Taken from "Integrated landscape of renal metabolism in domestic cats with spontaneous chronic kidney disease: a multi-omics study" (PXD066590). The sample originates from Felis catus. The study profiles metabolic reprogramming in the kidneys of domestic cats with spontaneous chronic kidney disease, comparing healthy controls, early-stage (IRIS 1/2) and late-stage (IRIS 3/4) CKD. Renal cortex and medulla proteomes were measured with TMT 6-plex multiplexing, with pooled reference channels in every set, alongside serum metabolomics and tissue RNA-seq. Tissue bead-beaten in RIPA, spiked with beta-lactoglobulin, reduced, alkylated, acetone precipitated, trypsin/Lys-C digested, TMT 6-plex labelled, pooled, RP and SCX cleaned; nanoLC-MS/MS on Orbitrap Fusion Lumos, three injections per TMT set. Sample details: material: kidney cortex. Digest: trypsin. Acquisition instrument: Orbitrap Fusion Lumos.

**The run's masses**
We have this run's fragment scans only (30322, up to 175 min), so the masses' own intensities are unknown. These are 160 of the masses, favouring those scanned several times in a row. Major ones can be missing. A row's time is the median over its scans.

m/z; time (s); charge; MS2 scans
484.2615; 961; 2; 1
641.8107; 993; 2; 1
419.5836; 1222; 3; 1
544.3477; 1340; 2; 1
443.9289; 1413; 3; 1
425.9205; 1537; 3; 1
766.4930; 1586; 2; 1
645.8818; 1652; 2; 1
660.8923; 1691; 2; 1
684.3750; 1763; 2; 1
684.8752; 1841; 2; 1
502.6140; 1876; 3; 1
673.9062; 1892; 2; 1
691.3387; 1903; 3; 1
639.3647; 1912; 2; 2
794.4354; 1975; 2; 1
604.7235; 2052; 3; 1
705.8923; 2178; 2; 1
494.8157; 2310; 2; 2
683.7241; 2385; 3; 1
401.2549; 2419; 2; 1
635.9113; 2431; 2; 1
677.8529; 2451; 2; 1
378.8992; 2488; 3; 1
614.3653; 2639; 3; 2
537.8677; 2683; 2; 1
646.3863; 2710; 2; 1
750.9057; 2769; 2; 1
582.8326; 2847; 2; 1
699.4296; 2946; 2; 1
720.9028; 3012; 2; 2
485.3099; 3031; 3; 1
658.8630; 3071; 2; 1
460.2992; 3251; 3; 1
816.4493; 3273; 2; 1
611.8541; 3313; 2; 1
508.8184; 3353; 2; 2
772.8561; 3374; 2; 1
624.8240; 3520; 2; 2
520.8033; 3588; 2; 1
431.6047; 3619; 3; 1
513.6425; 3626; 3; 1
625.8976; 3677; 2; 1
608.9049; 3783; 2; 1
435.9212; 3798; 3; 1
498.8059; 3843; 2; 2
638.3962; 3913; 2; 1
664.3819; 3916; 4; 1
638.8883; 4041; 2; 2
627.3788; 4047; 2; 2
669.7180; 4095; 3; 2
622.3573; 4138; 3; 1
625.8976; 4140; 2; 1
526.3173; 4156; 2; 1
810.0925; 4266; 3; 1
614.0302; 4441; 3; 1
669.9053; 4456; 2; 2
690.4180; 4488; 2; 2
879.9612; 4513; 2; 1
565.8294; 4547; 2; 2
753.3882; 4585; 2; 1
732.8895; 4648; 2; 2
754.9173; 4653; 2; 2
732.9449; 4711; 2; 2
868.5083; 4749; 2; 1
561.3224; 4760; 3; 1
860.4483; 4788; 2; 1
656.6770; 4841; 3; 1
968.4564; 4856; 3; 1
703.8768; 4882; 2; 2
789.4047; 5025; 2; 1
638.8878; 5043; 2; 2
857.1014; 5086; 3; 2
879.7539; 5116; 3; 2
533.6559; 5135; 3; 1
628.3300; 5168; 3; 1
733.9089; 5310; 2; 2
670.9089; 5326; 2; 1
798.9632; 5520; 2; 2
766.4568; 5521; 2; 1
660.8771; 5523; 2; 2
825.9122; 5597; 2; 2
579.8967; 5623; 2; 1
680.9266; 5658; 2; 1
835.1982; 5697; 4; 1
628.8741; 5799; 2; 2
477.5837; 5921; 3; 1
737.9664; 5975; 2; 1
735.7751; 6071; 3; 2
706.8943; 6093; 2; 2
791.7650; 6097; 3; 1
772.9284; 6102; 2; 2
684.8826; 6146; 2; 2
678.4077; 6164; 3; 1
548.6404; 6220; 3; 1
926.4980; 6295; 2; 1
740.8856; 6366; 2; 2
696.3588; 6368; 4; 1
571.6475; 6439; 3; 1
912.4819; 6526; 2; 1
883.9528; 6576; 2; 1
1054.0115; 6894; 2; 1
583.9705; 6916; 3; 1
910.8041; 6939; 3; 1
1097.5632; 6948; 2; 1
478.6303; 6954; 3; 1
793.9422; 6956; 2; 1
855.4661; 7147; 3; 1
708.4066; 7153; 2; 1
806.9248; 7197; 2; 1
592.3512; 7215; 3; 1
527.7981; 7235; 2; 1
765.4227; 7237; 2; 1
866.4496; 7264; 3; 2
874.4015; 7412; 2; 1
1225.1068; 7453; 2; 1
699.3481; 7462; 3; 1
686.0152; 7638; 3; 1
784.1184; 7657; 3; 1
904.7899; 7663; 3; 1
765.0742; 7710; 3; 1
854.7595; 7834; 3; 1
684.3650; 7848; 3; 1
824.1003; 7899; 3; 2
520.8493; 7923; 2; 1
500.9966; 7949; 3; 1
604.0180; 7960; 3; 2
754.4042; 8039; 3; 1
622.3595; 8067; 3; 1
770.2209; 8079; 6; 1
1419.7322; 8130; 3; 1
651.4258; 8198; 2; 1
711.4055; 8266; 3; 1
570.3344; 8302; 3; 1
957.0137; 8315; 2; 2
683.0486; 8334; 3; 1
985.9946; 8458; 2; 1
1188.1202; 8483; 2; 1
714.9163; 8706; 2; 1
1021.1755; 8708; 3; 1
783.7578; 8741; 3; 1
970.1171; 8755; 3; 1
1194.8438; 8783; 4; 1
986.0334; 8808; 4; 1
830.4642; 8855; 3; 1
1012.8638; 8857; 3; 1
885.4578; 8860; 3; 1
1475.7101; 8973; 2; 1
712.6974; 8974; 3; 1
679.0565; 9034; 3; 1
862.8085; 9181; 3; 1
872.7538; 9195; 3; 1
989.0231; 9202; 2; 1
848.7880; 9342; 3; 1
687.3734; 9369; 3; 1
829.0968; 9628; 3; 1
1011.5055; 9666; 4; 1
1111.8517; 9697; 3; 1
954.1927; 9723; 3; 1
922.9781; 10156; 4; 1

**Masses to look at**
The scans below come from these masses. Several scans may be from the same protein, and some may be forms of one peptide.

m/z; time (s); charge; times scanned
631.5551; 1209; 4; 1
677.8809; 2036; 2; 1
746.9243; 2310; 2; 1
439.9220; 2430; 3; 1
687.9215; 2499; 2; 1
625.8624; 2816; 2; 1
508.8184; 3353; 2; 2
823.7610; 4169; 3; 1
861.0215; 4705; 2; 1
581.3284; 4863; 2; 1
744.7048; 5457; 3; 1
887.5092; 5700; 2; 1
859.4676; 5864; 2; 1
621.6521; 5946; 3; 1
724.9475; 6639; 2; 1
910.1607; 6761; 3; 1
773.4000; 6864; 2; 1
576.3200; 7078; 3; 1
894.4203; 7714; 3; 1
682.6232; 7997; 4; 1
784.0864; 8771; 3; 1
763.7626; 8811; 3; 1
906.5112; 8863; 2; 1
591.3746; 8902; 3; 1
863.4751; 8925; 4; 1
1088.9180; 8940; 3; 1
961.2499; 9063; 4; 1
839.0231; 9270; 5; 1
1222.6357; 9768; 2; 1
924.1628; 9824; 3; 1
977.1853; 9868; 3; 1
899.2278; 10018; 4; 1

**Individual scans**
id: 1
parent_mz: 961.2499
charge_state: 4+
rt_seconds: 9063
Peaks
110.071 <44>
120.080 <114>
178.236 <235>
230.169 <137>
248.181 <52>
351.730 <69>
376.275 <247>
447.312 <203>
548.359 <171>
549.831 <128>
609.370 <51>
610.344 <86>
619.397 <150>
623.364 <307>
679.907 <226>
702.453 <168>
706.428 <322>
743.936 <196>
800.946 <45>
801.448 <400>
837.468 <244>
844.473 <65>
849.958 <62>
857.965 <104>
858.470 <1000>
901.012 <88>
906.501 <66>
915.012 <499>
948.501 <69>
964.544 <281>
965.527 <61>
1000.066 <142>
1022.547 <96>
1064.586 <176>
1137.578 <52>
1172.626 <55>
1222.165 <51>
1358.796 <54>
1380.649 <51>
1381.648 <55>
Peak annotations: 376.275 is y1 +K(tmt), 447.312 is y2 +A, 548.359 is y3 +T, 619.397 is y4 +A, 706.428 is y5 +S, 837.468 is y6 +M, 965.527 is y7 +Q, 1022.547 is y8 +G, 1137.578 is y9 +N(deam), 1381.648 is y11 +DE, 702.453 is b2 +(tmt)-K(tmt)D, 351.730 is b2^2+, 549.831 is b6^2+, 623.364 is b7^2+ +F, 1358.796 is b8 +L, 679.907 is b8^2+, 743.936 is b9^2+ +Q, 801.448 is b10^2+ +D, 858.470 is b11^2+ +N, 915.012 is b12^2+ +I, 964.544 is b13^2+ +V, 1000.066 is b14^2+ +A, 1064.586 is b15^2+ +E, 948.501 is y7-NH3, 849.958 is b11-NH3^2+, 906.501 is b12-NH3^2+, 1172.626 is b17-H2O^2+, 1222.165 is b18-H2O^2+, 120.080 is Imm-F, 230.169 is cleaved tag
Plausible peptides:
1) (tmt)-K(tmt)DPEGLFLQDNIVAEFSVDEN(deam)GQMSATAK(tmt): 0.99
Source protein: Retinol binding protein 4 (RBP4, M5AXY1)

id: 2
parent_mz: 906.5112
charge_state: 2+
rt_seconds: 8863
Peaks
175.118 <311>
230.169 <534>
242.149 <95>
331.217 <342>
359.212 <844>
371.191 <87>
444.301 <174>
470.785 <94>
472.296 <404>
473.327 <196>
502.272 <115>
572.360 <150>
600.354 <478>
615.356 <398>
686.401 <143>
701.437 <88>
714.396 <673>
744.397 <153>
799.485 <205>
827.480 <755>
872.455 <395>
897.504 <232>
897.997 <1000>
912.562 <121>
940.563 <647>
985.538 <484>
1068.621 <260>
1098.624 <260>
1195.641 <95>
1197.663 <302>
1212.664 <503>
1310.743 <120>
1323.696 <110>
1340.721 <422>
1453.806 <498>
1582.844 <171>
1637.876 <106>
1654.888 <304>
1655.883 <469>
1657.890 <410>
Peak annotations: 175.118 is y1 +R, 502.272 is y4 +QQA, 615.356 is y5 +L, 744.397 is y6 +E, 872.455 is y7 +Q, 985.538 is y8 +I, 1098.624 is y9 +L, 1212.664 is y10 +N, 1340.721 is y11 +Q, 1453.806 is y12 +L, 359.212 is b1 +(tmt)-E, 472.296 is b2 +L, 600.354 is b3 +Q, 714.396 is b4 +N, 827.480 is b5 +L, 940.563 is b6 +I, 1068.621 is b7 +Q, 1197.663 is b8 +E, 1310.743 is b9 +L, 1195.641 is y10-NH3, 1323.696 is y11-NH3, 331.217 is a1, 444.301 is a2, 572.360 is a3, 686.401 is a4, 799.485 is a5, 912.562 is a6, 897.504 is precursor-H2O^2+, 897.997 is precursor-NH3^2+, 242.149 is internal-LQ, 371.191 is internal-IQE, 230.169 is cleaved tag
Plausible peptides:
1) (tmt)-ELQNLIQELQQAR: 0.99
Source protein: Calbindin (CALB1, A0ABI7YN78)

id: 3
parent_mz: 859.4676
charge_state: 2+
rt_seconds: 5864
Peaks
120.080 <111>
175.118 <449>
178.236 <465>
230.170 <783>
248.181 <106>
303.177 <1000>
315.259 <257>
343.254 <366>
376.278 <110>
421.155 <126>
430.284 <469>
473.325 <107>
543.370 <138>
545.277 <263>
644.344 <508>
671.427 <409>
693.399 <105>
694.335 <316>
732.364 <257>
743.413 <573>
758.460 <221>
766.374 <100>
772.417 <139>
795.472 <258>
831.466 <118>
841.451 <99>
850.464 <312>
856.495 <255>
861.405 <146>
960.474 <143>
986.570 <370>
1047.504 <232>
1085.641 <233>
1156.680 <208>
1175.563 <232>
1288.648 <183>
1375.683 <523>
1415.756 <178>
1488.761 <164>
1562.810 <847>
Peak annotations: 175.118 is y1 +R, 303.177 is y3 +GA, 732.364 is y8, 861.405 is y9 +E, 960.474 is y10 +V, 1047.504 is y11 +S, 1175.563 is y12 +Q, 1288.648 is y13 +L, 1375.683 is y14 +S, 343.254 is b1 +(tmt)-L, 430.284 is b2 +S, 543.370 is b3 +L, 671.427 is b4 +Q, 758.460 is b5 +S, 986.570 is b7 +VE, 1085.641 is b8 +V, 1156.680 is b9 +A, 1415.756 is b12 +GSD, 315.259 is a1, 850.464 is precursor-H2O^2+, 230.170 is cleaved tag
Plausible peptides:
1) (tmt)-LSLQSVEVAGSDGAR: 0.99
Source protein: Long-chain-fatty-acid--CoA ligase (ACSL1, A0ABI7X0L3)

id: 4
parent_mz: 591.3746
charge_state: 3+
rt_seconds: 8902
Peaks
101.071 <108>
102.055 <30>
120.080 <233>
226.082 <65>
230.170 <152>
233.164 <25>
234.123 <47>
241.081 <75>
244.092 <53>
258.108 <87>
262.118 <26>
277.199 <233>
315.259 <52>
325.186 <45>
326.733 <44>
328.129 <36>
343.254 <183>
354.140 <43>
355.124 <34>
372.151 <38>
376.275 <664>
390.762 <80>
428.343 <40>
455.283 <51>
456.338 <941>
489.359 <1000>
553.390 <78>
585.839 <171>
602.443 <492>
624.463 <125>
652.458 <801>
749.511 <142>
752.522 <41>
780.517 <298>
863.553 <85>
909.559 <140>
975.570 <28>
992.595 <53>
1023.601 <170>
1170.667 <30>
Peak annotations: 376.275 is y1 +K(tmt), 489.359 is y2 +L, 602.443 is y3 +L, 749.511 is y4 +F, 863.553 is y5 +N, 992.595 is y6 +E, 343.254 is b1 +(tmt)-L, 456.338 is b2 +L, 553.390 is b3 +P, 652.458 is b4 +V, 780.517 is b5 +Q, 909.559 is b6 +E, 1023.601 is b7 +N, 1170.667 is b8 +F, 975.570 is y6-NH3, 315.259 is a1, 428.343 is a2, 624.463 is a4, 752.522 is a5, 226.082 is internal-EN-H2O, 234.123 is internal-NF-CO, 244.092 is internal-EN, 258.108 is internal-QE, 262.118 is internal-NF, 325.186 is internal-PVQ, 354.140 is internal-QEN-H2O, 372.151 is internal-QEN, 101.071 is Imm-Q, 102.055 is Imm-E, 120.080 is Imm-F, 230.170 is cleaved tag
Plausible peptides:
1) (tmt)-LLPVQENFLLK(tmt): 0.99
Source protein: Calbindin (CALB1, A0ABI7YN78)

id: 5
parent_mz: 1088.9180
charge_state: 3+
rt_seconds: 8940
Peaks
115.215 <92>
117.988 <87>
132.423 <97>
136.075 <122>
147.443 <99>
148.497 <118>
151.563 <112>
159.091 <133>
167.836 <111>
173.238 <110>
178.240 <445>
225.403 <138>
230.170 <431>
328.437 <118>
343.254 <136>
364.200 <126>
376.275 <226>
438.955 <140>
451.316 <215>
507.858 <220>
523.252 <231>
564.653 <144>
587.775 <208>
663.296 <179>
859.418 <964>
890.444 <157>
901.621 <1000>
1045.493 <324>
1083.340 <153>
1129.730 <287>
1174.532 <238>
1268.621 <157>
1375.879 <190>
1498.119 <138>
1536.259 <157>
Peak annotations: 376.275 is y1 +K(tmt), 901.621 is y4 +PAK(tmt), 451.316 is y4^2+, 507.858 is y5^2+ +I, 1129.730 is y6 +D, 1375.879 is y8 +FV, 663.296 is b4, 859.418 is b6 +PV, 1045.493 is b7 +W, 1174.532 is b8 +E, 159.091 is Imm-W, 230.170 is cleaved tag
Plausible peptides:
1) (tmt)-C(cam)GESPVWEEASDSLLFVDIPAK(tmt)K(tmt): 0.90
Source protein: Regucalcin (RGN, A0ABI7W8U4)

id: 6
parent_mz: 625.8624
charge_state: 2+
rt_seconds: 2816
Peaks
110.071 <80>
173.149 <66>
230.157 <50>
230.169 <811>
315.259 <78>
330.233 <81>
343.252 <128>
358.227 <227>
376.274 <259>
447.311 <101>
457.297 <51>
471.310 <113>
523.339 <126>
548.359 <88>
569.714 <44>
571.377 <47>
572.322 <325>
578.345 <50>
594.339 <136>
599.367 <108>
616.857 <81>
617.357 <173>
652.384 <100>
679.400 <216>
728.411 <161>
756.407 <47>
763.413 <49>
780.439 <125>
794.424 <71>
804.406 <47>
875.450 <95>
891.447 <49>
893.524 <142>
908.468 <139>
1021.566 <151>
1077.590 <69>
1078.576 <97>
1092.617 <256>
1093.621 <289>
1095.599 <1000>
Peak annotations: 376.274 is y1 +K(tmt), 447.311 is y2 +A, 548.359 is y3 +T, 679.400 is y4 +M, 794.424 is y5 +D, 908.468 is y6 +N, 343.252 is b1 +(tmt)-L, 457.297 is b2 +N, 572.322 is b3 +D, 804.406 is b5 +MT, 875.450 is b6 +A, 891.447 is y6-NH3, 315.259 is a1, 616.857 is precursor-H2O^2+, 230.169 is cleaved tag
Plausible peptides:
1) (tmt)-LNDMTAK(tmt): 0.99
Source protein: ATP synthase peripheral stalk subunit OSCP, mitochondrial (ATP5PO, A0ABI7YNG7)

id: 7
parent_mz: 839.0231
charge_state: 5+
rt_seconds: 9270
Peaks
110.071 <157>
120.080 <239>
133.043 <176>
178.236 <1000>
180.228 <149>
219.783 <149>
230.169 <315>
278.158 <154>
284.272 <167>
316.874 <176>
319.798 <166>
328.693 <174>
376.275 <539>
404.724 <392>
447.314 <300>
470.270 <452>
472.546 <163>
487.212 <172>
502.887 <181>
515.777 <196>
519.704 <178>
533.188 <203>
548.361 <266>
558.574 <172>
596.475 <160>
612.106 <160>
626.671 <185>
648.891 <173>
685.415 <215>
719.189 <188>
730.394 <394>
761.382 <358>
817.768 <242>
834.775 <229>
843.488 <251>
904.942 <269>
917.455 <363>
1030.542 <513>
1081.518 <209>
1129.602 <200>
Peak annotations: 376.275 is y1 +K(tmt), 447.314 is y2 +A, 548.361 is y3 +T, 685.415 is y4 +H, 761.382 is y11^2+, 904.942 is y13^2+ +TW, 917.455 is b6, 1030.542 is b7 +L, 1129.602 is b8 +V, 110.071 is Imm-H, 120.080 is Imm-F, 133.043 is Imm-C(cam), 230.169 is cleaved tag
Plausible peptides:
1) (tmt)-TPEVTC(cam)LVVDLGPDDSDVQITWFVDNTEMHTAK(tmt): 0.45
2) (tmt)-TPEVTC(cam)LVVDLGPDDSNVQITWFVDNTEMHTAK(tmt) as its M+1 isotope: 0.45
The evidence is split between these peptides.

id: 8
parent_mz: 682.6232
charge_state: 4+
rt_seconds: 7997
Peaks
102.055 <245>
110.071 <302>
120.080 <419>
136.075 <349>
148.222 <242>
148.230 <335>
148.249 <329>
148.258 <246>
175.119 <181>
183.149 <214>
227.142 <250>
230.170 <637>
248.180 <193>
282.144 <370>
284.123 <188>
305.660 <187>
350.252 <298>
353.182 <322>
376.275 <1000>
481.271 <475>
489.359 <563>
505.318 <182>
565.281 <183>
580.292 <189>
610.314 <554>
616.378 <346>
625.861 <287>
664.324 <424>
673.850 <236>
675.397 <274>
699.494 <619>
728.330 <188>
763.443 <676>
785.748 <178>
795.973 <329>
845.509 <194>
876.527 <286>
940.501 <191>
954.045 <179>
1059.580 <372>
Peak annotations: 175.119 is y1 +R, 616.378 is y5, 763.443 is y6 +F, 876.527 is y7 +I, 795.973 is y11^2+, 845.509 is y12^2+ +V, 1059.580 is y16^2+, 481.271 is b2 +(tmt)-NH, 610.314 is b3 +E, 305.660 is b3^2+, 580.292 is b11^3+, 102.055 is Imm-E, 110.071 is Imm-H, 120.080 is Imm-F, 230.170 is cleaved tag
Plausible peptides:
1) (tmt)-NHEPDDTVK(tmt)EDLIFNIITR: 0.99
Source protein: Transmembrane protein 126A (TMEM126A, A0ABI7Z9V1)

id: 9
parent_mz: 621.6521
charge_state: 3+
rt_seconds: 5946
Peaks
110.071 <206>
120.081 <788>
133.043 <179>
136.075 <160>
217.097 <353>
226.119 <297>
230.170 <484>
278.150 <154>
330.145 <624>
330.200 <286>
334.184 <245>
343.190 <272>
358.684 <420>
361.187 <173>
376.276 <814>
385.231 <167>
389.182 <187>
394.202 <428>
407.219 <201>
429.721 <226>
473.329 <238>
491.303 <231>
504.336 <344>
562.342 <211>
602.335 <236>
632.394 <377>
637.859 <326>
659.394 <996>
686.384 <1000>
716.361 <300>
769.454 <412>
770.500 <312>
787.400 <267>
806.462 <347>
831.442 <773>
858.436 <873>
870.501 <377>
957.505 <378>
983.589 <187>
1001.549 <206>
Peak annotations: 376.276 is y1 +K(tmt), 504.336 is y2 +Q, 632.394 is y3 +Q, 769.454 is y4 +H, 385.231 is y4^2+, 870.501 is y5 +T, 983.589 is y6 +L, 637.859 is y9^2+ +GAY, 686.384 is y10^2+ +P, 226.119 is internal-APG, 389.182 is internal-PGAY, 110.071 is Imm-H, 120.081 is Imm-F, 133.043 is Imm-C(cam), 136.075 is Imm-Y, 230.170 is cleaved tag
Plausible peptides:
1) (ac)-AFC(cam)APGAYLTHQQK(tmt): 0.99
Source protein: NADH dehydrogenase [ubiquinone] 1 beta subcomplex subunit 9 (NDUFB9, A0ABI7YNV7)

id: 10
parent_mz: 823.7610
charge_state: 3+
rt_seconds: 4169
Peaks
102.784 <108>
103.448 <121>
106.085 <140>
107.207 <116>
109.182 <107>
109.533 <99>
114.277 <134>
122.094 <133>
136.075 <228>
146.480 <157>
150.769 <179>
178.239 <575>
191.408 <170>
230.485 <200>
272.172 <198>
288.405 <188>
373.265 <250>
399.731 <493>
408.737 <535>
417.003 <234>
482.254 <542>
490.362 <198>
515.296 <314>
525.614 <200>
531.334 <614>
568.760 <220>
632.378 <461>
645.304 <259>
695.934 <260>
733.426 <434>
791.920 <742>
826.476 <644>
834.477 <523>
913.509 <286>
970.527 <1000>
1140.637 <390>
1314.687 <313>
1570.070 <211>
Peak annotations: 272.172 is y2 +PR, 515.296 is y5 +VGS, 826.476 is y8 +PTI, 913.509 is y9 +S, 970.527 is y10 +G, 1140.637 is y12 +GL, 1314.687 is y14 +SS, 531.334 is b3 +(tmt)-TTV, 632.378 is b4 +T, 733.426 is b5 +T, 834.477 is b6 +T
Plausible peptides:
1) (tmt)-TTVTTTM(ox)SSSSGLGSPTIVGSPR: 0.99
Source protein: MARVEL domain-containing protein (MYADM, A0ABI7YKD4)

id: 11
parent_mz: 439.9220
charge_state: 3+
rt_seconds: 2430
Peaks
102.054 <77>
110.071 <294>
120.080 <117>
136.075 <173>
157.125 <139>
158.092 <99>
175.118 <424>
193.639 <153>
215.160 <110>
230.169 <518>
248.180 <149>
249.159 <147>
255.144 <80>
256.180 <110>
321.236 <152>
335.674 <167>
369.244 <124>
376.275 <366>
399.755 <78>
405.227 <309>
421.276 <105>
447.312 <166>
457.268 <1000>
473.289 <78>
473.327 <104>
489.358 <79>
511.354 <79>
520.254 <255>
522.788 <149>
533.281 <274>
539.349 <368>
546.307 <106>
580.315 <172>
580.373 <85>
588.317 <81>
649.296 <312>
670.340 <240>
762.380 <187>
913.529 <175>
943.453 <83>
Peak annotations: 175.118 is y1 +R, 405.227 is y3 +MV, 520.254 is y4 +D, 649.296 is y5 +E, 762.380 is y6 +L, 193.639 is b1^2+ +(tmt)-R, 399.755 is b5^2+, 913.529 is b6 +D, 457.268 is b6^2+, 522.788 is b7^2+ +M, 158.092 is y1-NH3, 256.180 is y2-H2O, 539.349 is b3-NH3, 102.054 is Imm-E, 230.169 is cleaved tag
Plausible peptides:
1) (tmt)-RAVLEDMVR: 0.99
Source protein: Long-chain-fatty-acid--CoA ligase (ACSL1, A0ABI7X0L3)

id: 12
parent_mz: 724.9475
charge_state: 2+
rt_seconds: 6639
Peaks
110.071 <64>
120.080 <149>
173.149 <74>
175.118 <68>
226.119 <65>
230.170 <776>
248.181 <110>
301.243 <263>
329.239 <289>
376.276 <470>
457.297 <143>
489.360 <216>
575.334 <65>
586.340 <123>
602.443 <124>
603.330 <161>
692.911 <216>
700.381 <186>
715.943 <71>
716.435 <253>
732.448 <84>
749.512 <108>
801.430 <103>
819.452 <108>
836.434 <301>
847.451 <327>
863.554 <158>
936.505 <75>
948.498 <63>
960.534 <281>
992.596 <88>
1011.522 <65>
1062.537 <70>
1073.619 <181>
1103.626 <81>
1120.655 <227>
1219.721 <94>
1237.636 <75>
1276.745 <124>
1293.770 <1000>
Against scan 4, the neutral mass is about 323.22 Da lighter. The peaks in common include that scan's y1, y2, y3, y4, y5 and y6. Moved by the same mass: scan 4's b4 to 329.239 (b1 here), b5 to 457.297 (b2 here), b6 to 586.340 (b3 here), b7 to 700.381 (b4 here), b8 to 847.451 (b5 here).
Peak annotations: 376.276 is y1 +K(tmt), 489.360 is y2 +L, 602.443 is y3 +L, 749.512 is y4 +F, 863.554 is y5 +N, 992.596 is y6 +E, 1120.655 is y7 +Q, 329.239 is b1 +(tmt)-V, 457.297 is b2 +Q, 586.340 is b3 +E, 700.381 is b4 +N, 847.451 is b5 +F, 960.534 is b6 +L, 1073.619 is b7 +L, 1103.626 is y7-NH3, 301.243 is a1, 819.452 is a5, 715.943 is precursor-H2O^2+, 716.435 is precursor-NH3^2+, 120.080 is Imm-F, 230.170 is cleaved tag
Plausible peptides:
1) (tmt)-VQENFLLK(tmt): 0.99
Source protein: Calbindin (CALB1, A0ABI7YN78)

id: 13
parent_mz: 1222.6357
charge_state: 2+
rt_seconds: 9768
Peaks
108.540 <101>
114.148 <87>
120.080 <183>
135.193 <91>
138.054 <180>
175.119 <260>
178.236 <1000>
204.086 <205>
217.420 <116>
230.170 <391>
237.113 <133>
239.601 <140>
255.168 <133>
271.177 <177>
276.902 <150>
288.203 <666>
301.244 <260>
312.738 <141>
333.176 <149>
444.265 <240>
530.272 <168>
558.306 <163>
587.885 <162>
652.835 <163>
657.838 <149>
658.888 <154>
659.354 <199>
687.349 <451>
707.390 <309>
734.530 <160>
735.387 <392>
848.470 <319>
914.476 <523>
Peak annotations: 175.119 is y1 +R, 288.203 is y2 +L, 444.265 is b2 +(tmt)-VD, 558.306 is b3 +N, 687.349 is b4 +E, 914.476 is b6 +LN, 271.177 is y2-NH3, 301.244 is a1, 659.354 is a4, 120.080 is Imm-F, 230.170 is cleaved tag
Plausible peptides:
1) (tmt)-VDNELNPVWNEILEFDLR: 0.90
Source protein: C2 domain-containing protein (MYOF, A0ABI7XJ63)

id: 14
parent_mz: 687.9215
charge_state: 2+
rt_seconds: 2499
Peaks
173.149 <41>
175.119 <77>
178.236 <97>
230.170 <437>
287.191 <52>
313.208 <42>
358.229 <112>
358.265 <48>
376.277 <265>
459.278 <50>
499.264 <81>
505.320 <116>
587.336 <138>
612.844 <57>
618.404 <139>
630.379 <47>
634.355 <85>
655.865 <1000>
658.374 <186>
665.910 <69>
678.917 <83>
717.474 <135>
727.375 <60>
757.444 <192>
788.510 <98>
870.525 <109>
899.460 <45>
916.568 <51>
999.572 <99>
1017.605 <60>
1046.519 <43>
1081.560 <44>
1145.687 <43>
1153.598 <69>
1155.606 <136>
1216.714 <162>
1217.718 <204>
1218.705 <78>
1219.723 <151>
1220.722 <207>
Peak annotations: 376.277 is y1 +K(tmt), 505.320 is y2 +E, 287.191 is b1 +(tmt)-G, 358.229 is b2 +A, 870.525 is b7, 999.572 is b8 +E, 358.265 is y1-H2O, 678.917 is precursor-H2O^2+, 230.170 is cleaved tag
Plausible peptides:
1) (tmt)-GAVVVNTEK(tmt): 0.90
Source protein: HMG box domain-containing protein (HMGXB3, A0ABI7YZF5)
Probable co-eluting peptide: (tmt)-WLEVLEK(tmt) (2+, m/z 687.92): 618.404 is y3, 658.374 is b3, 717.474 is y4, 757.444 is b4

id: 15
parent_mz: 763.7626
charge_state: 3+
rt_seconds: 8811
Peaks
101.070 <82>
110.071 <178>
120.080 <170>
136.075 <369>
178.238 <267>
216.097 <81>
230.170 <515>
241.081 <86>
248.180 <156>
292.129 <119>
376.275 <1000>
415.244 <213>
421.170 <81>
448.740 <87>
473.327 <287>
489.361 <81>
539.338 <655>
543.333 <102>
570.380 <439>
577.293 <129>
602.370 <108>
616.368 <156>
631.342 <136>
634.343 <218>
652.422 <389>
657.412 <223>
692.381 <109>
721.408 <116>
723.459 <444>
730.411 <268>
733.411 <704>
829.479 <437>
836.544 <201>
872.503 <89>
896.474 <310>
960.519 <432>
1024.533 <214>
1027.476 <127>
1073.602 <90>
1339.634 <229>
Peak annotations: 376.275 is y1 +K(tmt), 539.338 is y2 +Y, 652.422 is y3 +L, 723.459 is y4 +A, 836.544 is y5 +L, 634.343 is b4, 733.411 is b5 +V, 896.474 is b6 +Y, 1024.533 is b7 +Q, 1339.634 is b10 +EEG, 292.129 is internal-YQ, 421.170 is internal-YQE, 101.070 is Imm-Q, 136.075 is Imm-Y, 230.170 is cleaved tag
Plausible peptides:
1) (tmt)-TMATVYQEEGILALYK(tmt) as its M+1 isotope: 0.98
Source protein: Mitochondrial 2-oxodicarboxylate carrier (SLC25A21, A0ABI7X4Q2)

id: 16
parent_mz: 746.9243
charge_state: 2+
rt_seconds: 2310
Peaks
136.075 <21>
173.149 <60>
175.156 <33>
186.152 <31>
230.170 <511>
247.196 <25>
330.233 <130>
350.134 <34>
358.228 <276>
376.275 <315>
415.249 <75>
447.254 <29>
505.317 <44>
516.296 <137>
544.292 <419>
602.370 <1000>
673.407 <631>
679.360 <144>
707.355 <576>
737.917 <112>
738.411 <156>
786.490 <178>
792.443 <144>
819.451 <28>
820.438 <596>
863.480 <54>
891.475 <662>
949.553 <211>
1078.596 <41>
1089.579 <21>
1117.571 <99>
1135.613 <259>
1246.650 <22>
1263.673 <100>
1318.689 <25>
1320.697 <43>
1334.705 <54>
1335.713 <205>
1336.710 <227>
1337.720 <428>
Peak annotations: 376.275 is y1 +K(tmt), 505.317 is y2 +E, 602.370 is y3 +P, 673.407 is y4 +A, 786.490 is y5 +I, 949.553 is y6 +Y, 1078.596 is y7 +E, 1135.613 is y8 +G, 358.228 is b1 +(tmt)-Q, 415.249 is b2 +G, 544.292 is b3 +E, 707.355 is b4 +Y, 820.438 is b5 +I, 891.475 is b6 +A, 1117.571 is b8 +PE, 330.233 is a1, 516.296 is a3, 679.360 is a4, 792.443 is a5, 863.480 is a6, 1089.579 is a8, 737.917 is precursor-H2O^2+, 738.411 is precursor-NH3^2+, 350.134 is internal-GEY, 136.075 is Imm-Y, 230.170 is cleaved tag
Plausible peptides:
1) (tmt)-QGEYIAPEK(tmt): 0.99
Source protein: Long-chain-fatty-acid--CoA ligase (ACSL1, A0ABI7X0L3)

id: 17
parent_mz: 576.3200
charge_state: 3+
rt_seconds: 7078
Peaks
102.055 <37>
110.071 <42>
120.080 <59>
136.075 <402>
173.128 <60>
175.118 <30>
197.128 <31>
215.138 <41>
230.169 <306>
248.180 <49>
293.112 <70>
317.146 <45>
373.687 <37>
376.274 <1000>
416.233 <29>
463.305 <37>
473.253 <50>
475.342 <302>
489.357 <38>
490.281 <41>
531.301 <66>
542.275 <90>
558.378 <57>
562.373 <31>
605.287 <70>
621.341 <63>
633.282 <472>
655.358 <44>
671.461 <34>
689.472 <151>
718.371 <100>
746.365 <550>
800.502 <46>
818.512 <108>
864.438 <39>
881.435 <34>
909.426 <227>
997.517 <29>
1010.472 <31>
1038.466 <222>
Peak annotations: 376.274 is y1 +K(tmt), 475.342 is y2 +V, 689.472 is y4 +LT, 818.512 is y5 +E, 416.233 is b2 +(tmt)-DA, 473.253 is b3 +G, 633.282 is b4 +C(cam), 746.365 is b5 +L, 909.426 is b6 +Y, 1038.466 is b7 +E, 558.378 is y3-H2O, 671.461 is y4-H2O, 800.502 is y5-H2O, 605.287 is a4, 718.371 is a5, 881.435 is a6, 1010.472 is a7, 197.128 is internal-LT-H2O, 215.138 is internal-LT, 293.112 is internal-YE, 102.055 is Imm-E, 136.075 is Imm-Y, 230.169 is cleaved tag
Plausible peptides:
1) (tmt)-DAGC(cam)LYELTVK(tmt): 0.99
Source protein: F-box protein 2 (FBXO2, A0ABI8ALC5)

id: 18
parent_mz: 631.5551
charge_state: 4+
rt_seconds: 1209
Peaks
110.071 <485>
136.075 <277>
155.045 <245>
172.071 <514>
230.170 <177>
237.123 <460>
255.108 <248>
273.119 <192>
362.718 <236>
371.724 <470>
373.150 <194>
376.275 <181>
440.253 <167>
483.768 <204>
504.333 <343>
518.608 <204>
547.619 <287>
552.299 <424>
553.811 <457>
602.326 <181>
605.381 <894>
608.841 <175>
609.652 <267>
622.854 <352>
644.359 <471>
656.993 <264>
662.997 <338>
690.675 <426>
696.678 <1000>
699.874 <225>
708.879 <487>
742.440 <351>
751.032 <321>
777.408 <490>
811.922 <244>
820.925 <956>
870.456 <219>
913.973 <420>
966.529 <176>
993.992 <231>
Peak annotations: 376.275 is y1 +K(tmt), 504.333 is y2 +Q, 605.381 is y3 +T, 742.440 is y4 +H, 371.724 is y4^2+, 440.253 is y5^2+ +H, 966.529 is y6 +S, 483.768 is y6^2+, 552.299 is y7^2+ +H, 608.841 is y8^2+ +L, 644.359 is y9^2+ +A, 708.879 is y10^2+ +E, 777.408 is y11^2+ +H, 518.608 is y11^3+, 820.925 is y12^2+ +S, 547.619 is y12^3+, 870.456 is y13^2+ +V, 913.973 is y14^2+ +S, 609.652 is y14^3+, 993.992 is y15^2+ +C(cam), 662.997 is y15^3+, 696.678 is y16^3+ +T, 751.032 is y17^3+ +Y, 172.071 is b2 +GN, 273.119 is b3 +T, 362.718 is y4-H2O^2+, 699.874 is y10-H2O^2+, 811.922 is y12-H2O^2+, 155.045 is b2-NH3, 255.108 is b3-H2O, 110.071 is Imm-H, 136.075 is Imm-Y, 230.170 is cleaved tag
Plausible peptides:
1) GNTYTC(cam)SVSHEALHSHHTQK(tmt): 0.99
Source protein: Ig-like domain-containing protein (A0ABI7Y1J8)

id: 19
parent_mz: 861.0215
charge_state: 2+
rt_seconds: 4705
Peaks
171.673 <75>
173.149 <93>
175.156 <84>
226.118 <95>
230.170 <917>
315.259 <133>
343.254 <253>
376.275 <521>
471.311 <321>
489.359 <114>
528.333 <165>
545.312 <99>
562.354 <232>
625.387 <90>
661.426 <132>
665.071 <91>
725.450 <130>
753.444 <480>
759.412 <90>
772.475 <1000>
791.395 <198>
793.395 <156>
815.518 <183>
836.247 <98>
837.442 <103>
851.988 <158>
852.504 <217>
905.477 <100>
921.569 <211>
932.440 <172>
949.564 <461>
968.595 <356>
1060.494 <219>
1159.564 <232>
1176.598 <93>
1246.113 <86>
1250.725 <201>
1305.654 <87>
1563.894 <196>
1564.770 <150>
Peak annotations: 376.275 is y1 +K(tmt), 489.359 is y2 +I, 772.475 is y5 +PGE, 968.595 is y7 +PV, 1250.725 is y10 +GPQ, 343.254 is b1 +(tmt)-I, 471.311 is b2 +Q, 528.333 is b3 +G, 625.387 is b4 +P, 753.444 is b5 +Q, 949.564 is b7 +PV, 315.259 is a1, 725.450 is a5, 921.569 is a7, 852.504 is precursor-NH3^2+, 226.118 is internal-PQ, 230.170 is cleaved tag
Plausible peptides:
1) (tmt)-IQGPQPVPGEIK(tmt): 0.99
Source protein: Mitochondrial 2-oxodicarboxylate carrier (SLC25A21, A0ABI7X4Q2)
Probable co-eluting peptide: (tmt)-SVEEEEQVWK(tmt) (2+, m/z 860.96): 545.312 is b3, 562.354 is y2, 661.426 is y3, 932.440 is b6, 1060.494 is b7, 1159.564 is b8, 1176.598 is y7, 1305.654 is y8

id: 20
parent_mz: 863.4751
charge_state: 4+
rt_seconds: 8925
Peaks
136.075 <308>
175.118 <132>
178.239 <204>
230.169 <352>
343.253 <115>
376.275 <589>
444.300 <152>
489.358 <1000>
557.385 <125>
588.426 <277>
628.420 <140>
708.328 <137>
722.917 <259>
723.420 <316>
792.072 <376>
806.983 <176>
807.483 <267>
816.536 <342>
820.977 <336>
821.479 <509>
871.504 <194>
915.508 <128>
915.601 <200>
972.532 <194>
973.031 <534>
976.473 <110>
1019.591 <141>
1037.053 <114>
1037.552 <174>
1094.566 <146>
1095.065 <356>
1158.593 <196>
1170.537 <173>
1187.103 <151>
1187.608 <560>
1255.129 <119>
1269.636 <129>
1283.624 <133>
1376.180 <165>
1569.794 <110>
Peak annotations: 376.275 is y1 +K(tmt), 489.358 is y2 +I, 588.426 is y3 +V, 816.536 is y5 +DL, 915.601 is y6 +V, 343.253 is b1 +(tmt)-I, 722.917 is b11^2+, 820.977 is b13^2+ +PV, 871.504 is b14^2+ +T, 972.532 is b16^2+ +SD, 1037.053 is b17^2+ +E, 1094.566 is b18^2+ +D, 1158.593 is b19^2+ +Q, 1187.103 is b20^2+ +G, 136.075 is Imm-Y, 230.169 is cleaved tag, 723.420 is b11^2+ iso1, 821.479 is b13^2+ iso1, 1037.552 is b17^2+ iso1, 1095.065 is b18^2+ iso1
Plausible peptides:
1) (tmt)-IDGSLVIRPYTPVTSDEDQGYVDLVIK(tmt): 0.99
Source protein: NADH-cytochrome b5 reductase (CYB5R1, A0ABI7XJ57)

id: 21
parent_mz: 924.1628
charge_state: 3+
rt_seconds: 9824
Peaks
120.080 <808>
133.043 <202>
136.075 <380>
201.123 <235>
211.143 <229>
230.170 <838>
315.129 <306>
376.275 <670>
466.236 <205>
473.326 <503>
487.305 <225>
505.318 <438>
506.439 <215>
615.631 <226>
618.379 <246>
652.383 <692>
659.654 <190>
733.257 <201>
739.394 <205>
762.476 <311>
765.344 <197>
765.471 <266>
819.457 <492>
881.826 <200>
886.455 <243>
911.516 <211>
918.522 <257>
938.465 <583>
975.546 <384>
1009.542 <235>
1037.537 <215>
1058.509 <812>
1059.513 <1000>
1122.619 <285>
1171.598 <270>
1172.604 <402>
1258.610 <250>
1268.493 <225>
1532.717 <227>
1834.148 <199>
Peak annotations: 376.275 is y1 +K(tmt), 505.318 is y2 +E, 652.383 is y3 +F, 765.471 is y4 +L, 1009.542 is y6 +DE, 1122.619 is y7 +L, 618.379 is b3 +(tmt)-QFI, 819.457 is b5 +NS, 918.522 is b6 +V, 975.546 is b7 +G, 487.305 is y2-H2O, 120.080 is Imm-F, 230.170 is cleaved tag
Plausible peptides:
1) (tmt)-QFINSVGMGTVN(deam)GLLDELFEK(tmt): 0.90
Source protein: Caspase-1 (CASP1, Q9MZV6)

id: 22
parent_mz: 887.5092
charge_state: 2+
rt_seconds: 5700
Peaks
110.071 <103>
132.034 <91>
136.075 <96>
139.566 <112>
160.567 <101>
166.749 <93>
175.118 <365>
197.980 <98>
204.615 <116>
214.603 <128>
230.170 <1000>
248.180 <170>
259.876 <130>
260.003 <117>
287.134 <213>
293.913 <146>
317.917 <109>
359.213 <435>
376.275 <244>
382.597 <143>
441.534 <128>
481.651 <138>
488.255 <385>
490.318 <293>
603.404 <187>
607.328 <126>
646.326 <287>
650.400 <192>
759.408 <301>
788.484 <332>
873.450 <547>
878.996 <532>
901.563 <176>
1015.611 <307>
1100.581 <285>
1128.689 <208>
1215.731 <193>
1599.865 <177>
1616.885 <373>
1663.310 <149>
Peak annotations: 376.275 is y1 +K(tmt), 490.318 is y2 +N, 603.404 is y3 +I, 788.484 is y5 +NA, 901.563 is y6 +L, 1015.611 is y7 +N, 1128.689 is y8 +I, 1215.731 is y9 +S, 359.213 is b1 +(tmt)-E, 488.255 is b2 +E, 646.326 is b4 +AS, 759.408 is b5 +I, 873.450 is b6 +N, 1100.581 is b8 +LN, 878.996 is precursor-NH3^2+, 230.170 is cleaved tag
Plausible peptides:
1) (tmt)-EEASINLNAINK(tmt): 0.99
Source protein: Fructose-bisphosphate aldolase (ALDOA, A0ABI7ZTN8)

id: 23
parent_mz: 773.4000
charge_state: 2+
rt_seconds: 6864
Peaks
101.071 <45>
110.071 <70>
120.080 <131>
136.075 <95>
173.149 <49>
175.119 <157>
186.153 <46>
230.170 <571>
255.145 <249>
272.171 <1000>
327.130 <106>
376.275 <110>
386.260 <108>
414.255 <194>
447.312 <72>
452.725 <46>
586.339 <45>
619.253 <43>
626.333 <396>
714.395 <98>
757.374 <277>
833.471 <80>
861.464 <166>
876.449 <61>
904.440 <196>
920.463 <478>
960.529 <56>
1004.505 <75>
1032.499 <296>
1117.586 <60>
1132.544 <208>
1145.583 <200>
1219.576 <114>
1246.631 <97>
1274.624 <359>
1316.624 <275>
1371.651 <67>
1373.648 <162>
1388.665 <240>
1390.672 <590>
Peak annotations: 175.119 is y1 +R, 272.171 is y2 +P, 920.463 is y7, 1132.544 is y9 +PD, 1219.576 is y10 +S, 414.255 is b2 +(tmt)-PS, 626.333 is b4 +PD, 757.374 is b5 +M, 904.440 is b6 +F, 1032.499 is b7 +Q, 1145.583 is b8 +L, 1274.624 is b9 +E, 255.145 is y2-NH3, 386.260 is a2, 876.449 is a6, 1004.505 is a7, 1117.586 is a8, 1246.631 is a9, 619.253 is internal-PDMFQ, 101.071 is Imm-Q, 120.080 is Imm-F, 230.170 is cleaved tag
Plausible peptides:
1) (tmt)-PSPDMFQLEPR: 0.99
Source protein: Cadherin domain-containing protein (CDH16, A0ABI7W4K3)

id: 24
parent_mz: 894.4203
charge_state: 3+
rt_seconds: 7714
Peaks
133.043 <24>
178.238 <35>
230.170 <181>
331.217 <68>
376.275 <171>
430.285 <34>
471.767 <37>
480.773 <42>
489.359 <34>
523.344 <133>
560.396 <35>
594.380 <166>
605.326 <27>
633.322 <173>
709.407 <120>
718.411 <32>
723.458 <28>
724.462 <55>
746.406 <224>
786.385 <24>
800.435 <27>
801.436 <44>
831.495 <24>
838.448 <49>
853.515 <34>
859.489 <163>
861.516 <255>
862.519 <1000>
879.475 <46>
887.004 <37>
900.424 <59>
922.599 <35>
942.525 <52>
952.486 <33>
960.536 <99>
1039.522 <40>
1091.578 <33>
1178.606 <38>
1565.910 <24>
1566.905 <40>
Peak annotations: 376.275 is y1 +K(tmt), 523.344 is y2 +F, 594.380 is y3 +A, 709.407 is y4 +N(deam), 838.448 is y5 +E, 952.486 is y6 +N, 1039.522 is y7 +S, 633.322 is b4, 746.406 is b5 +L, 859.489 is b6 +I, 960.536 is b7 +T, 1091.578 is b8 +M, 1178.606 is b9 +S, 942.525 is b7-H2O, 605.326 is a4, 718.411 is a5, 831.495 is a6, 133.043 is Imm-C(cam), 230.170 is cleaved tag
Plausible peptides:
1) (tmt)-GMSQLITMSC(cam)GSC(cam)SNEN(deam)AFK(tmt): 0.99
Source protein: 4-aminobutyrate aminotransferase, mitochondrial (ABAT, A0ABI7WQ92)

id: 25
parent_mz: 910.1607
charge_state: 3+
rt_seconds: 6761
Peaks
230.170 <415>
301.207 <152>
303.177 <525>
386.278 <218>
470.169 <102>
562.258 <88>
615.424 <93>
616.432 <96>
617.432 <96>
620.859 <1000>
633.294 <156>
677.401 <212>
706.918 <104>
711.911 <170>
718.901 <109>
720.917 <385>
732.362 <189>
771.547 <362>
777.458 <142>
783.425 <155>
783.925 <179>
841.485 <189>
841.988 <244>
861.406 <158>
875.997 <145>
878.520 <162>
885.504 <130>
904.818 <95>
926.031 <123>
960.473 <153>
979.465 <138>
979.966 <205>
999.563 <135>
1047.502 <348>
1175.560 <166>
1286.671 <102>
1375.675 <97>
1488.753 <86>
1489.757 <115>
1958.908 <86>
Against scan 3, this peptide measures about 1010.54 Da heavier. Recurring here: scan 3's y3, y8, y9, y10, y11, y12 and y14.
Peak annotations: 303.177 is y3 +GAR, 562.258 is y6 +GSD, 633.294 is y7 +A, 732.362 is y8 +V, 861.406 is y9 +E, 960.473 is y10 +V, 1047.502 is y11 +S, 1175.560 is y12 +Q, 1375.675 is y14 +SL, 1488.753 is y15 +L, 979.465 is y19^2+, 301.207 is b1 +(tmt)-A, 771.547 is b3 +LK(tmt), 386.278 is b3^2+, 620.859 is b7^2+, 677.401 is b8^2+ +L, 720.917 is b9^2+ +S, 777.458 is b10^2+ +L, 841.485 is b11^2+ +Q, 711.911 is b9-H2O^2+, 875.997 is b12-H2O^2+, 926.031 is b13-NH3^2+, 470.169 is internal-PPC(cam)D, 230.170 is cleaved tag, 841.988 is b11^2+ iso1, 979.966 is y19^2+ iso1, 1489.757 is y15 iso1
Plausible peptides:
1) (tmt)-ALK(tmt)PPC(cam)DLSLQSVEVAGSDGAR: 0.99
Source protein: Long-chain-fatty-acid--CoA ligase (ACSL1, A0ABI7X0L3)

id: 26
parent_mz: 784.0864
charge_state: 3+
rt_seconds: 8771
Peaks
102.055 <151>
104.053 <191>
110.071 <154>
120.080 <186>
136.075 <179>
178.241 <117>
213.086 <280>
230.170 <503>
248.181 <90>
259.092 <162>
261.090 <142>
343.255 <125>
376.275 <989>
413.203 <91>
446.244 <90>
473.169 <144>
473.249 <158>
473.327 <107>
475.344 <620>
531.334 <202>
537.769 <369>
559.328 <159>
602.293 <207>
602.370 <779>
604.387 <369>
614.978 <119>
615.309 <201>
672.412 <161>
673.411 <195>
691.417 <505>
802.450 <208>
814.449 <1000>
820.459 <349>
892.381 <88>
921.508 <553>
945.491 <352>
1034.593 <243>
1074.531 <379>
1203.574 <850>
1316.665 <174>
Peak annotations: 376.275 is y1 +K(tmt), 475.344 is y2 +V, 604.387 is y3 +E, 691.417 is y4 +S, 820.459 is y5 +E, 921.508 is y6 +T, 1034.593 is y7 +L, 343.255 is b1 +(tmt)-I, 531.334 is b3 +TS, 602.370 is b4 +A, 814.449 is b6 +PD, 945.491 is b7 +M, 1074.531 is b8 +E, 1203.574 is b9 +E, 1316.665 is b10 +I, 673.411 is y4-H2O, 802.450 is y5-H2O, 213.086 is internal-PD, 259.092 is internal-EE, 261.090 is internal-ME, 473.169 is internal-PDME, 102.055 is Imm-E, 104.053 is Imm-M, 230.170 is cleaved tag
Plausible peptides:
1) (tmt)-ITSAPDMEEILTESEVK(tmt): 0.99
Source protein: Translin associated factor X (TSNAX, A0ABI7XEE0)

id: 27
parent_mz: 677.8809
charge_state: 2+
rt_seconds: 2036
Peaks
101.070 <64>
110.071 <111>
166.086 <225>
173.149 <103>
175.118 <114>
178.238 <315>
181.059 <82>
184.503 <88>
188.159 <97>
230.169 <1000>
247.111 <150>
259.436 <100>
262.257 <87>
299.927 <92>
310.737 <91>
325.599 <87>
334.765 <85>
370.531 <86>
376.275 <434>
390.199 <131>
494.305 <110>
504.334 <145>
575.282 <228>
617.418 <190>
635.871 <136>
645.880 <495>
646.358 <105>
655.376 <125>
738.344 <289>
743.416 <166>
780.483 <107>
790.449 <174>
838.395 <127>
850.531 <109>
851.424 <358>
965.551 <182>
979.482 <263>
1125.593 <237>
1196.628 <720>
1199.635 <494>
Peak annotations: 376.275 is y1 +K(tmt), 504.334 is y2 +Q, 617.418 is y3 +L, 780.483 is y4 +Y, 965.551 is y6 +GQ, 390.199 is b1 +(tmt)-C(cam), 575.282 is b3 +GQ, 738.344 is b4 +Y, 851.424 is b5 +L, 979.482 is b6 +Q, 101.070 is Imm-Q, 230.169 is cleaved tag
Plausible peptides:
1) (tmt)-C(cam)GQYLQK(tmt): 0.99
Source protein: C2 domain-containing protein (MYOF, A0ABI7XJ63)

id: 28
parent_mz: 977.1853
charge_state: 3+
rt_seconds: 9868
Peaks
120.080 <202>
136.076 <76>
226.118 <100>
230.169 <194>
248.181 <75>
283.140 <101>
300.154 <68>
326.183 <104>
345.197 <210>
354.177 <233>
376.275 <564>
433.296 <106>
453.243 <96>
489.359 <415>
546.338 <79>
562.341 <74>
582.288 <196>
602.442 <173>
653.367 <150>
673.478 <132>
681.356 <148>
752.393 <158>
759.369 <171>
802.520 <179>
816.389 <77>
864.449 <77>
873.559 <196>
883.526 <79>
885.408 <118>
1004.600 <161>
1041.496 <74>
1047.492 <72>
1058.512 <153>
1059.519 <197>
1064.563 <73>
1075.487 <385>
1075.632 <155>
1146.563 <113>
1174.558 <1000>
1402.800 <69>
Peak annotations: 376.275 is y1 +K(tmt), 489.359 is y2 +I, 602.442 is y3 +L, 673.478 is y4 +A, 802.520 is y5 +E, 873.559 is y6 +A, 1004.600 is y7 +M, 1075.632 is y8 +A, 1402.800 is y11 +VEV, 345.197 is b1 +(tmt)-N(deam), 759.369 is b5, 816.389 is b6 +G, 1075.487 is b8 +C(cam)V, 1174.558 is b9 +V, 1047.492 is a8, 1146.563 is a9, 226.118 is internal-PGA, 283.140 is internal-PGAG, 300.154 is internal-AID, 354.177 is internal-PGAGA, 453.243 is internal-PGAGAV, 230.169 is cleaved tag
Plausible peptides:
1) (tmt)-N(deam)AIDDGC(cam)VVPGAGAVEVAMAEALIK(tmt): 0.99
Source protein: Chaperonin containing TCP1 subunit 6A (CCT6A, A0ABI7XM07)

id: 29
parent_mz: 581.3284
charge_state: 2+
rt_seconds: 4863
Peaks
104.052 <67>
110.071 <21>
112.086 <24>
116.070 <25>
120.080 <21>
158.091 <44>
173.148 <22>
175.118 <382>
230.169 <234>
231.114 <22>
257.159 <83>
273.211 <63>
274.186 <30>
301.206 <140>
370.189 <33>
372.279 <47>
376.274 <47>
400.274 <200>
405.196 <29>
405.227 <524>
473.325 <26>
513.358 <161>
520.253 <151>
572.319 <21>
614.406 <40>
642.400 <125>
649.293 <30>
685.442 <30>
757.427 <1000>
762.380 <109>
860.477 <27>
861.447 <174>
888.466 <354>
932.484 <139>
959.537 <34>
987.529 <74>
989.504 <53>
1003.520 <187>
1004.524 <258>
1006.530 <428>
Compared with scan 11, the neutral mass is about 156.10 Da lighter. Shared peaks include scan 11's y1, y3, y4, y5 and y6. Moved by the same mass: scan 11's b6 to 757.427 (b5 here).
Peak annotations: 175.118 is y1 +R, 274.186 is y2 +V, 405.227 is y3 +M, 520.253 is y4 +D, 649.293 is y5 +E, 762.380 is y6 +L, 861.447 is y7 +V, 301.206 is b1 +(tmt)-A, 400.274 is b2 +V, 513.358 is b3 +L, 642.400 is b4 +E, 757.427 is b5 +D, 888.466 is b6 +M, 987.529 is b7 +V, 158.091 is y1-NH3, 257.159 is y2-NH3, 273.211 is a1, 372.279 is a2, 614.406 is a4, 860.477 is a6, 959.537 is a7, 572.319 is precursor-H2O^2+, 231.114 is internal-MV, 104.052 is Imm-M, 112.086 is Imm-R-NH3, 230.169 is cleaved tag
Plausible peptides:
1) (tmt)-AVLEDMVR: 0.99
Source protein: Long-chain-fatty-acid--CoA ligase (ACSL1, A0ABI7X0L3)

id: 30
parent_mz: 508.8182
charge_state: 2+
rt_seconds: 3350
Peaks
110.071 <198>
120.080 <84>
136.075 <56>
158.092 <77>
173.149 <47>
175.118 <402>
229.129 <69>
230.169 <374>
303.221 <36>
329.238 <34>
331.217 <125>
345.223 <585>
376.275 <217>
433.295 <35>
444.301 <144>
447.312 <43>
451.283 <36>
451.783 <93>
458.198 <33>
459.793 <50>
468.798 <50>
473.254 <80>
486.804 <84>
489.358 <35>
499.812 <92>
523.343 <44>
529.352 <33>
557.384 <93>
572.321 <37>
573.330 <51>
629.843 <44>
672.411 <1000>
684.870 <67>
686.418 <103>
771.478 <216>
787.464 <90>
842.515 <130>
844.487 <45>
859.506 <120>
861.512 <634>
Peak annotations: 175.118 is y1 +R, 345.223 is y3 +VA, 573.330 is y5 +ID, 686.418 is y6 +L, 331.217 is b1 +(tmt)-T, 444.301 is b2 +L, 557.384 is b3 +I, 672.411 is b4 +D, 771.478 is b5 +V, 842.515 is b6 +A, 158.092 is y1-NH3, 229.129 is y2-NH3, 303.221 is a1, 499.812 is precursor-H2O^2+, 230.169 is cleaved tag
Plausible peptides:
1) (tmt)-TLIDVAR: 0.99
Source protein: Chaperonin containing TCP1 subunit 6A (CCT6A, A0ABI7XM07)

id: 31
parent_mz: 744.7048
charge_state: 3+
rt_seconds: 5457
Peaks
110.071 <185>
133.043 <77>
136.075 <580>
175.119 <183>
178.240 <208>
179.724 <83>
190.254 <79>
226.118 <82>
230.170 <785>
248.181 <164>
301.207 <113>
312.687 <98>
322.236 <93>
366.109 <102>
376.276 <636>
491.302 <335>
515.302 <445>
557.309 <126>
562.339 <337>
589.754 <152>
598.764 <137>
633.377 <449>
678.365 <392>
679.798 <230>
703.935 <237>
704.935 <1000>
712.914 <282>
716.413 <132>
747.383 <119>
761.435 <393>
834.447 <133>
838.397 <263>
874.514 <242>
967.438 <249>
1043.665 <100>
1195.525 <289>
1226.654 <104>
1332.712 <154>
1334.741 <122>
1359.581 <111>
Peak annotations: 376.276 is y1 +K(tmt), 491.302 is y2 +D, 562.339 is y3 +A, 633.377 is y4 +A, 761.435 is y5 +Q, 874.514 is y6 +I, 515.302 is b3 +(tmt)-VAD, 678.365 is b4 +Y, 838.397 is b5 +C(cam), 967.438 is b6 +E, 1195.525 is b8 +NN, 133.043 is Imm-C(cam), 136.075 is Imm-Y, 230.170 is cleaved tag
Plausible peptides:
1) (tmt)-VADYC(cam)ENNYIQAADK(tmt): 0.99
Source protein: Abl interactor 1 (ABI1, A0ABI7YS12)

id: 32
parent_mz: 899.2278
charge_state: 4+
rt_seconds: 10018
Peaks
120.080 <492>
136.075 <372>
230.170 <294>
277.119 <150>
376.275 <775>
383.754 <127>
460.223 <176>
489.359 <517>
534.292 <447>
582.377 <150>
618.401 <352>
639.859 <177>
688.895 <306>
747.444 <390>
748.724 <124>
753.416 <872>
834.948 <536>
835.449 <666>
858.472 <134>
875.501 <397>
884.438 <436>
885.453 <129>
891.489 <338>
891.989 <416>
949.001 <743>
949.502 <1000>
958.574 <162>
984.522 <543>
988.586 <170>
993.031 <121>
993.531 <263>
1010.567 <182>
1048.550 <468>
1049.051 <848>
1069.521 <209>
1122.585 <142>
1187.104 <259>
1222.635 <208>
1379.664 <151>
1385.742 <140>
Peak annotations: 376.275 is y1 +K(tmt), 489.359 is y2 +L, 618.401 is y3 +E, 747.444 is y4 +E, 875.501 is y5 +Q, 988.586 is y6 +L, 460.223 is b2 +(tmt)-DD, 534.292 is b5^2+ +SYK(tmt), 688.895 is b8^2+ +PIV, 753.416 is b9^2+ +E, 834.948 is b10^2+ +Y, 891.489 is b11^2+ +I, 949.001 is b12^2+ +D, 984.522 is b13^2+ +A, 1048.550 is b14^2+ +Q, 858.472 is y5-NH3, 277.119 is internal-FE, 120.080 is Imm-F, 136.075 is Imm-Y, 230.170 is cleaved tag, 835.449 is b10^2+ iso1, 891.989 is b11^2+ iso1, 949.502 is b12^2+ iso1, 1049.051 is b14^2+ iso1
Plausible peptides:
1) (tmt)-DDSYK(tmt)PIVEYIDAQFEAYLQEELK(tmt): 0.99
Source protein: Septin 11 (SEPTIN11, A0ABI8A0Q8)

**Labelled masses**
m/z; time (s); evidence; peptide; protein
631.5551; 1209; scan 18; GNTYTC(cam)SVSHEALHSHHTQK(tmt); Ig-like domain-containing protein (A0ABI7Y1J8)
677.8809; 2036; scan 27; (tmt)-C(cam)GQYLQK(tmt); MYOF
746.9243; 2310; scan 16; (tmt)-QGEYIAPEK(tmt); ACSL1
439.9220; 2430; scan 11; (tmt)-RAVLEDMVR; ACSL1
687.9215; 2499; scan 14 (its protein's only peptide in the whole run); (tmt)-GAVVVNTEK(tmt); HMGXB3 (rests on one peptide)
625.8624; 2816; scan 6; (tmt)-LNDMTAK(tmt); ATP5PO
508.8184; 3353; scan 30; (tmt)-TLIDVAR; CCT6A
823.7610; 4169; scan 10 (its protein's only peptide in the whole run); (tmt)-TTVTTTM(ox)SSSSGLGSPTIVGSPR; MYADM (rests on one peptide)
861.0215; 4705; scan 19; (tmt)-IQGPQPVPGEIK(tmt); SLC25A21
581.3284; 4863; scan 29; (tmt)-AVLEDMVR; ACSL1
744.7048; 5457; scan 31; (tmt)-VADYC(cam)ENNYIQAADK(tmt); ABI1
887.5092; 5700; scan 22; (tmt)-EEASINLNAINK(tmt); ALDOA
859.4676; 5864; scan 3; (tmt)-LSLQSVEVAGSDGAR; ACSL1
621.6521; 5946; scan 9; (ac)-AFC(cam)APGAYLTHQQK(tmt); NDUFB9
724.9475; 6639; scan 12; (tmt)-VQENFLLK(tmt); CALB1
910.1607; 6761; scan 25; (tmt)-ALK(tmt)PPC(cam)DLSLQSVEVAGSDGAR; ACSL1
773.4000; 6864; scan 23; (tmt)-PSPDMFQLEPR; CDH16
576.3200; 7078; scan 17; (tmt)-DAGC(cam)LYELTVK(tmt); FBXO2
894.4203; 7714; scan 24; (tmt)-GMSQLITMSC(cam)GSC(cam)SNEN(deam)AFK(tmt); ABAT
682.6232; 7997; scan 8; (tmt)-NHEPDDTVK(tmt)EDLIFNIITR; TMEM126A
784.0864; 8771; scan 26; (tmt)-ITSAPDMEEILTESEVK(tmt); TSNAX
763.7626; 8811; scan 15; (tmt)-TMATVYQEEGILALYK(tmt) as its M+1 isotope; SLC25A21
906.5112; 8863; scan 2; (tmt)-ELQNLIQELQQAR; CALB1
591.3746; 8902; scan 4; (tmt)-LLPVQENFLLK(tmt); CALB1
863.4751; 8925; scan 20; (tmt)-IDGSLVIRPYTPVTSDEDQGYVDLVIK(tmt); CYB5R1
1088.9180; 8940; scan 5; (tmt)-C(cam)GESPVWEEASDSLLFVDIPAK(tmt)K(tmt); RGN
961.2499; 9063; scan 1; (tmt)-K(tmt)DPEGLFLQDNIVAEFSVDEN(deam)GQMSATAK(tmt); RBP4
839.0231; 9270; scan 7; (tmt)-TPEVTC(cam)LVVDLGPDDSDVQITWFVDNTEMHTAK(tmt) (only a guess); -
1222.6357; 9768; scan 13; (tmt)-VDNELNPVWNEILEFDLR; MYOF
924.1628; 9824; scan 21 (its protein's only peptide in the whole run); (tmt)-QFINSVGMGTVN(deam)GLLDELFEK(tmt); CASP1 (rests on one peptide)
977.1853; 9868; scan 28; (tmt)-N(deam)AIDDGC(cam)VVPGAGAVEVAMAEALIK(tmt); CCT6A
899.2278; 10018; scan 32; (tmt)-DDSYK(tmt)PIVEYIDAQFEAYLQEELK(tmt); SEPTIN11

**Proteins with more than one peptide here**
- Scans 2, 4 and 12: 3 peptides of Calbindin (CALB1, A0ABI7YN78). These scans cover residues 35-47 and 170-180 of its 261 residues.
- Scans 3, 11, 16, 25 and 29: 5 peptides of Long-chain-fatty-acid--CoA ligase (ACSL1, A0ABI7X0L3). These scans cover residues 50-71, 564-572 and 632-640 of its 698 residues.
- Scans 13 and 27: 2 peptides of C2 domain-containing protein (MYOF, A0ABI7XJ63). These scans cover residues 38-55 and 1486-1492 of its 2080 residues.
- Scans 15 and 19: 2 peptides of Mitochondrial 2-oxodicarboxylate carrier (SLC25A21, A0ABI7X4Q2). These scans cover residues 235-246 and 253-268 of its 337 residues.
- Scans 28 and 30: 2 peptides of Chaperonin containing TCP1 subunit 6A (CCT6A, A0ABI7XM07). These scans cover residues 147-153 and 400-424 of its 531 residues.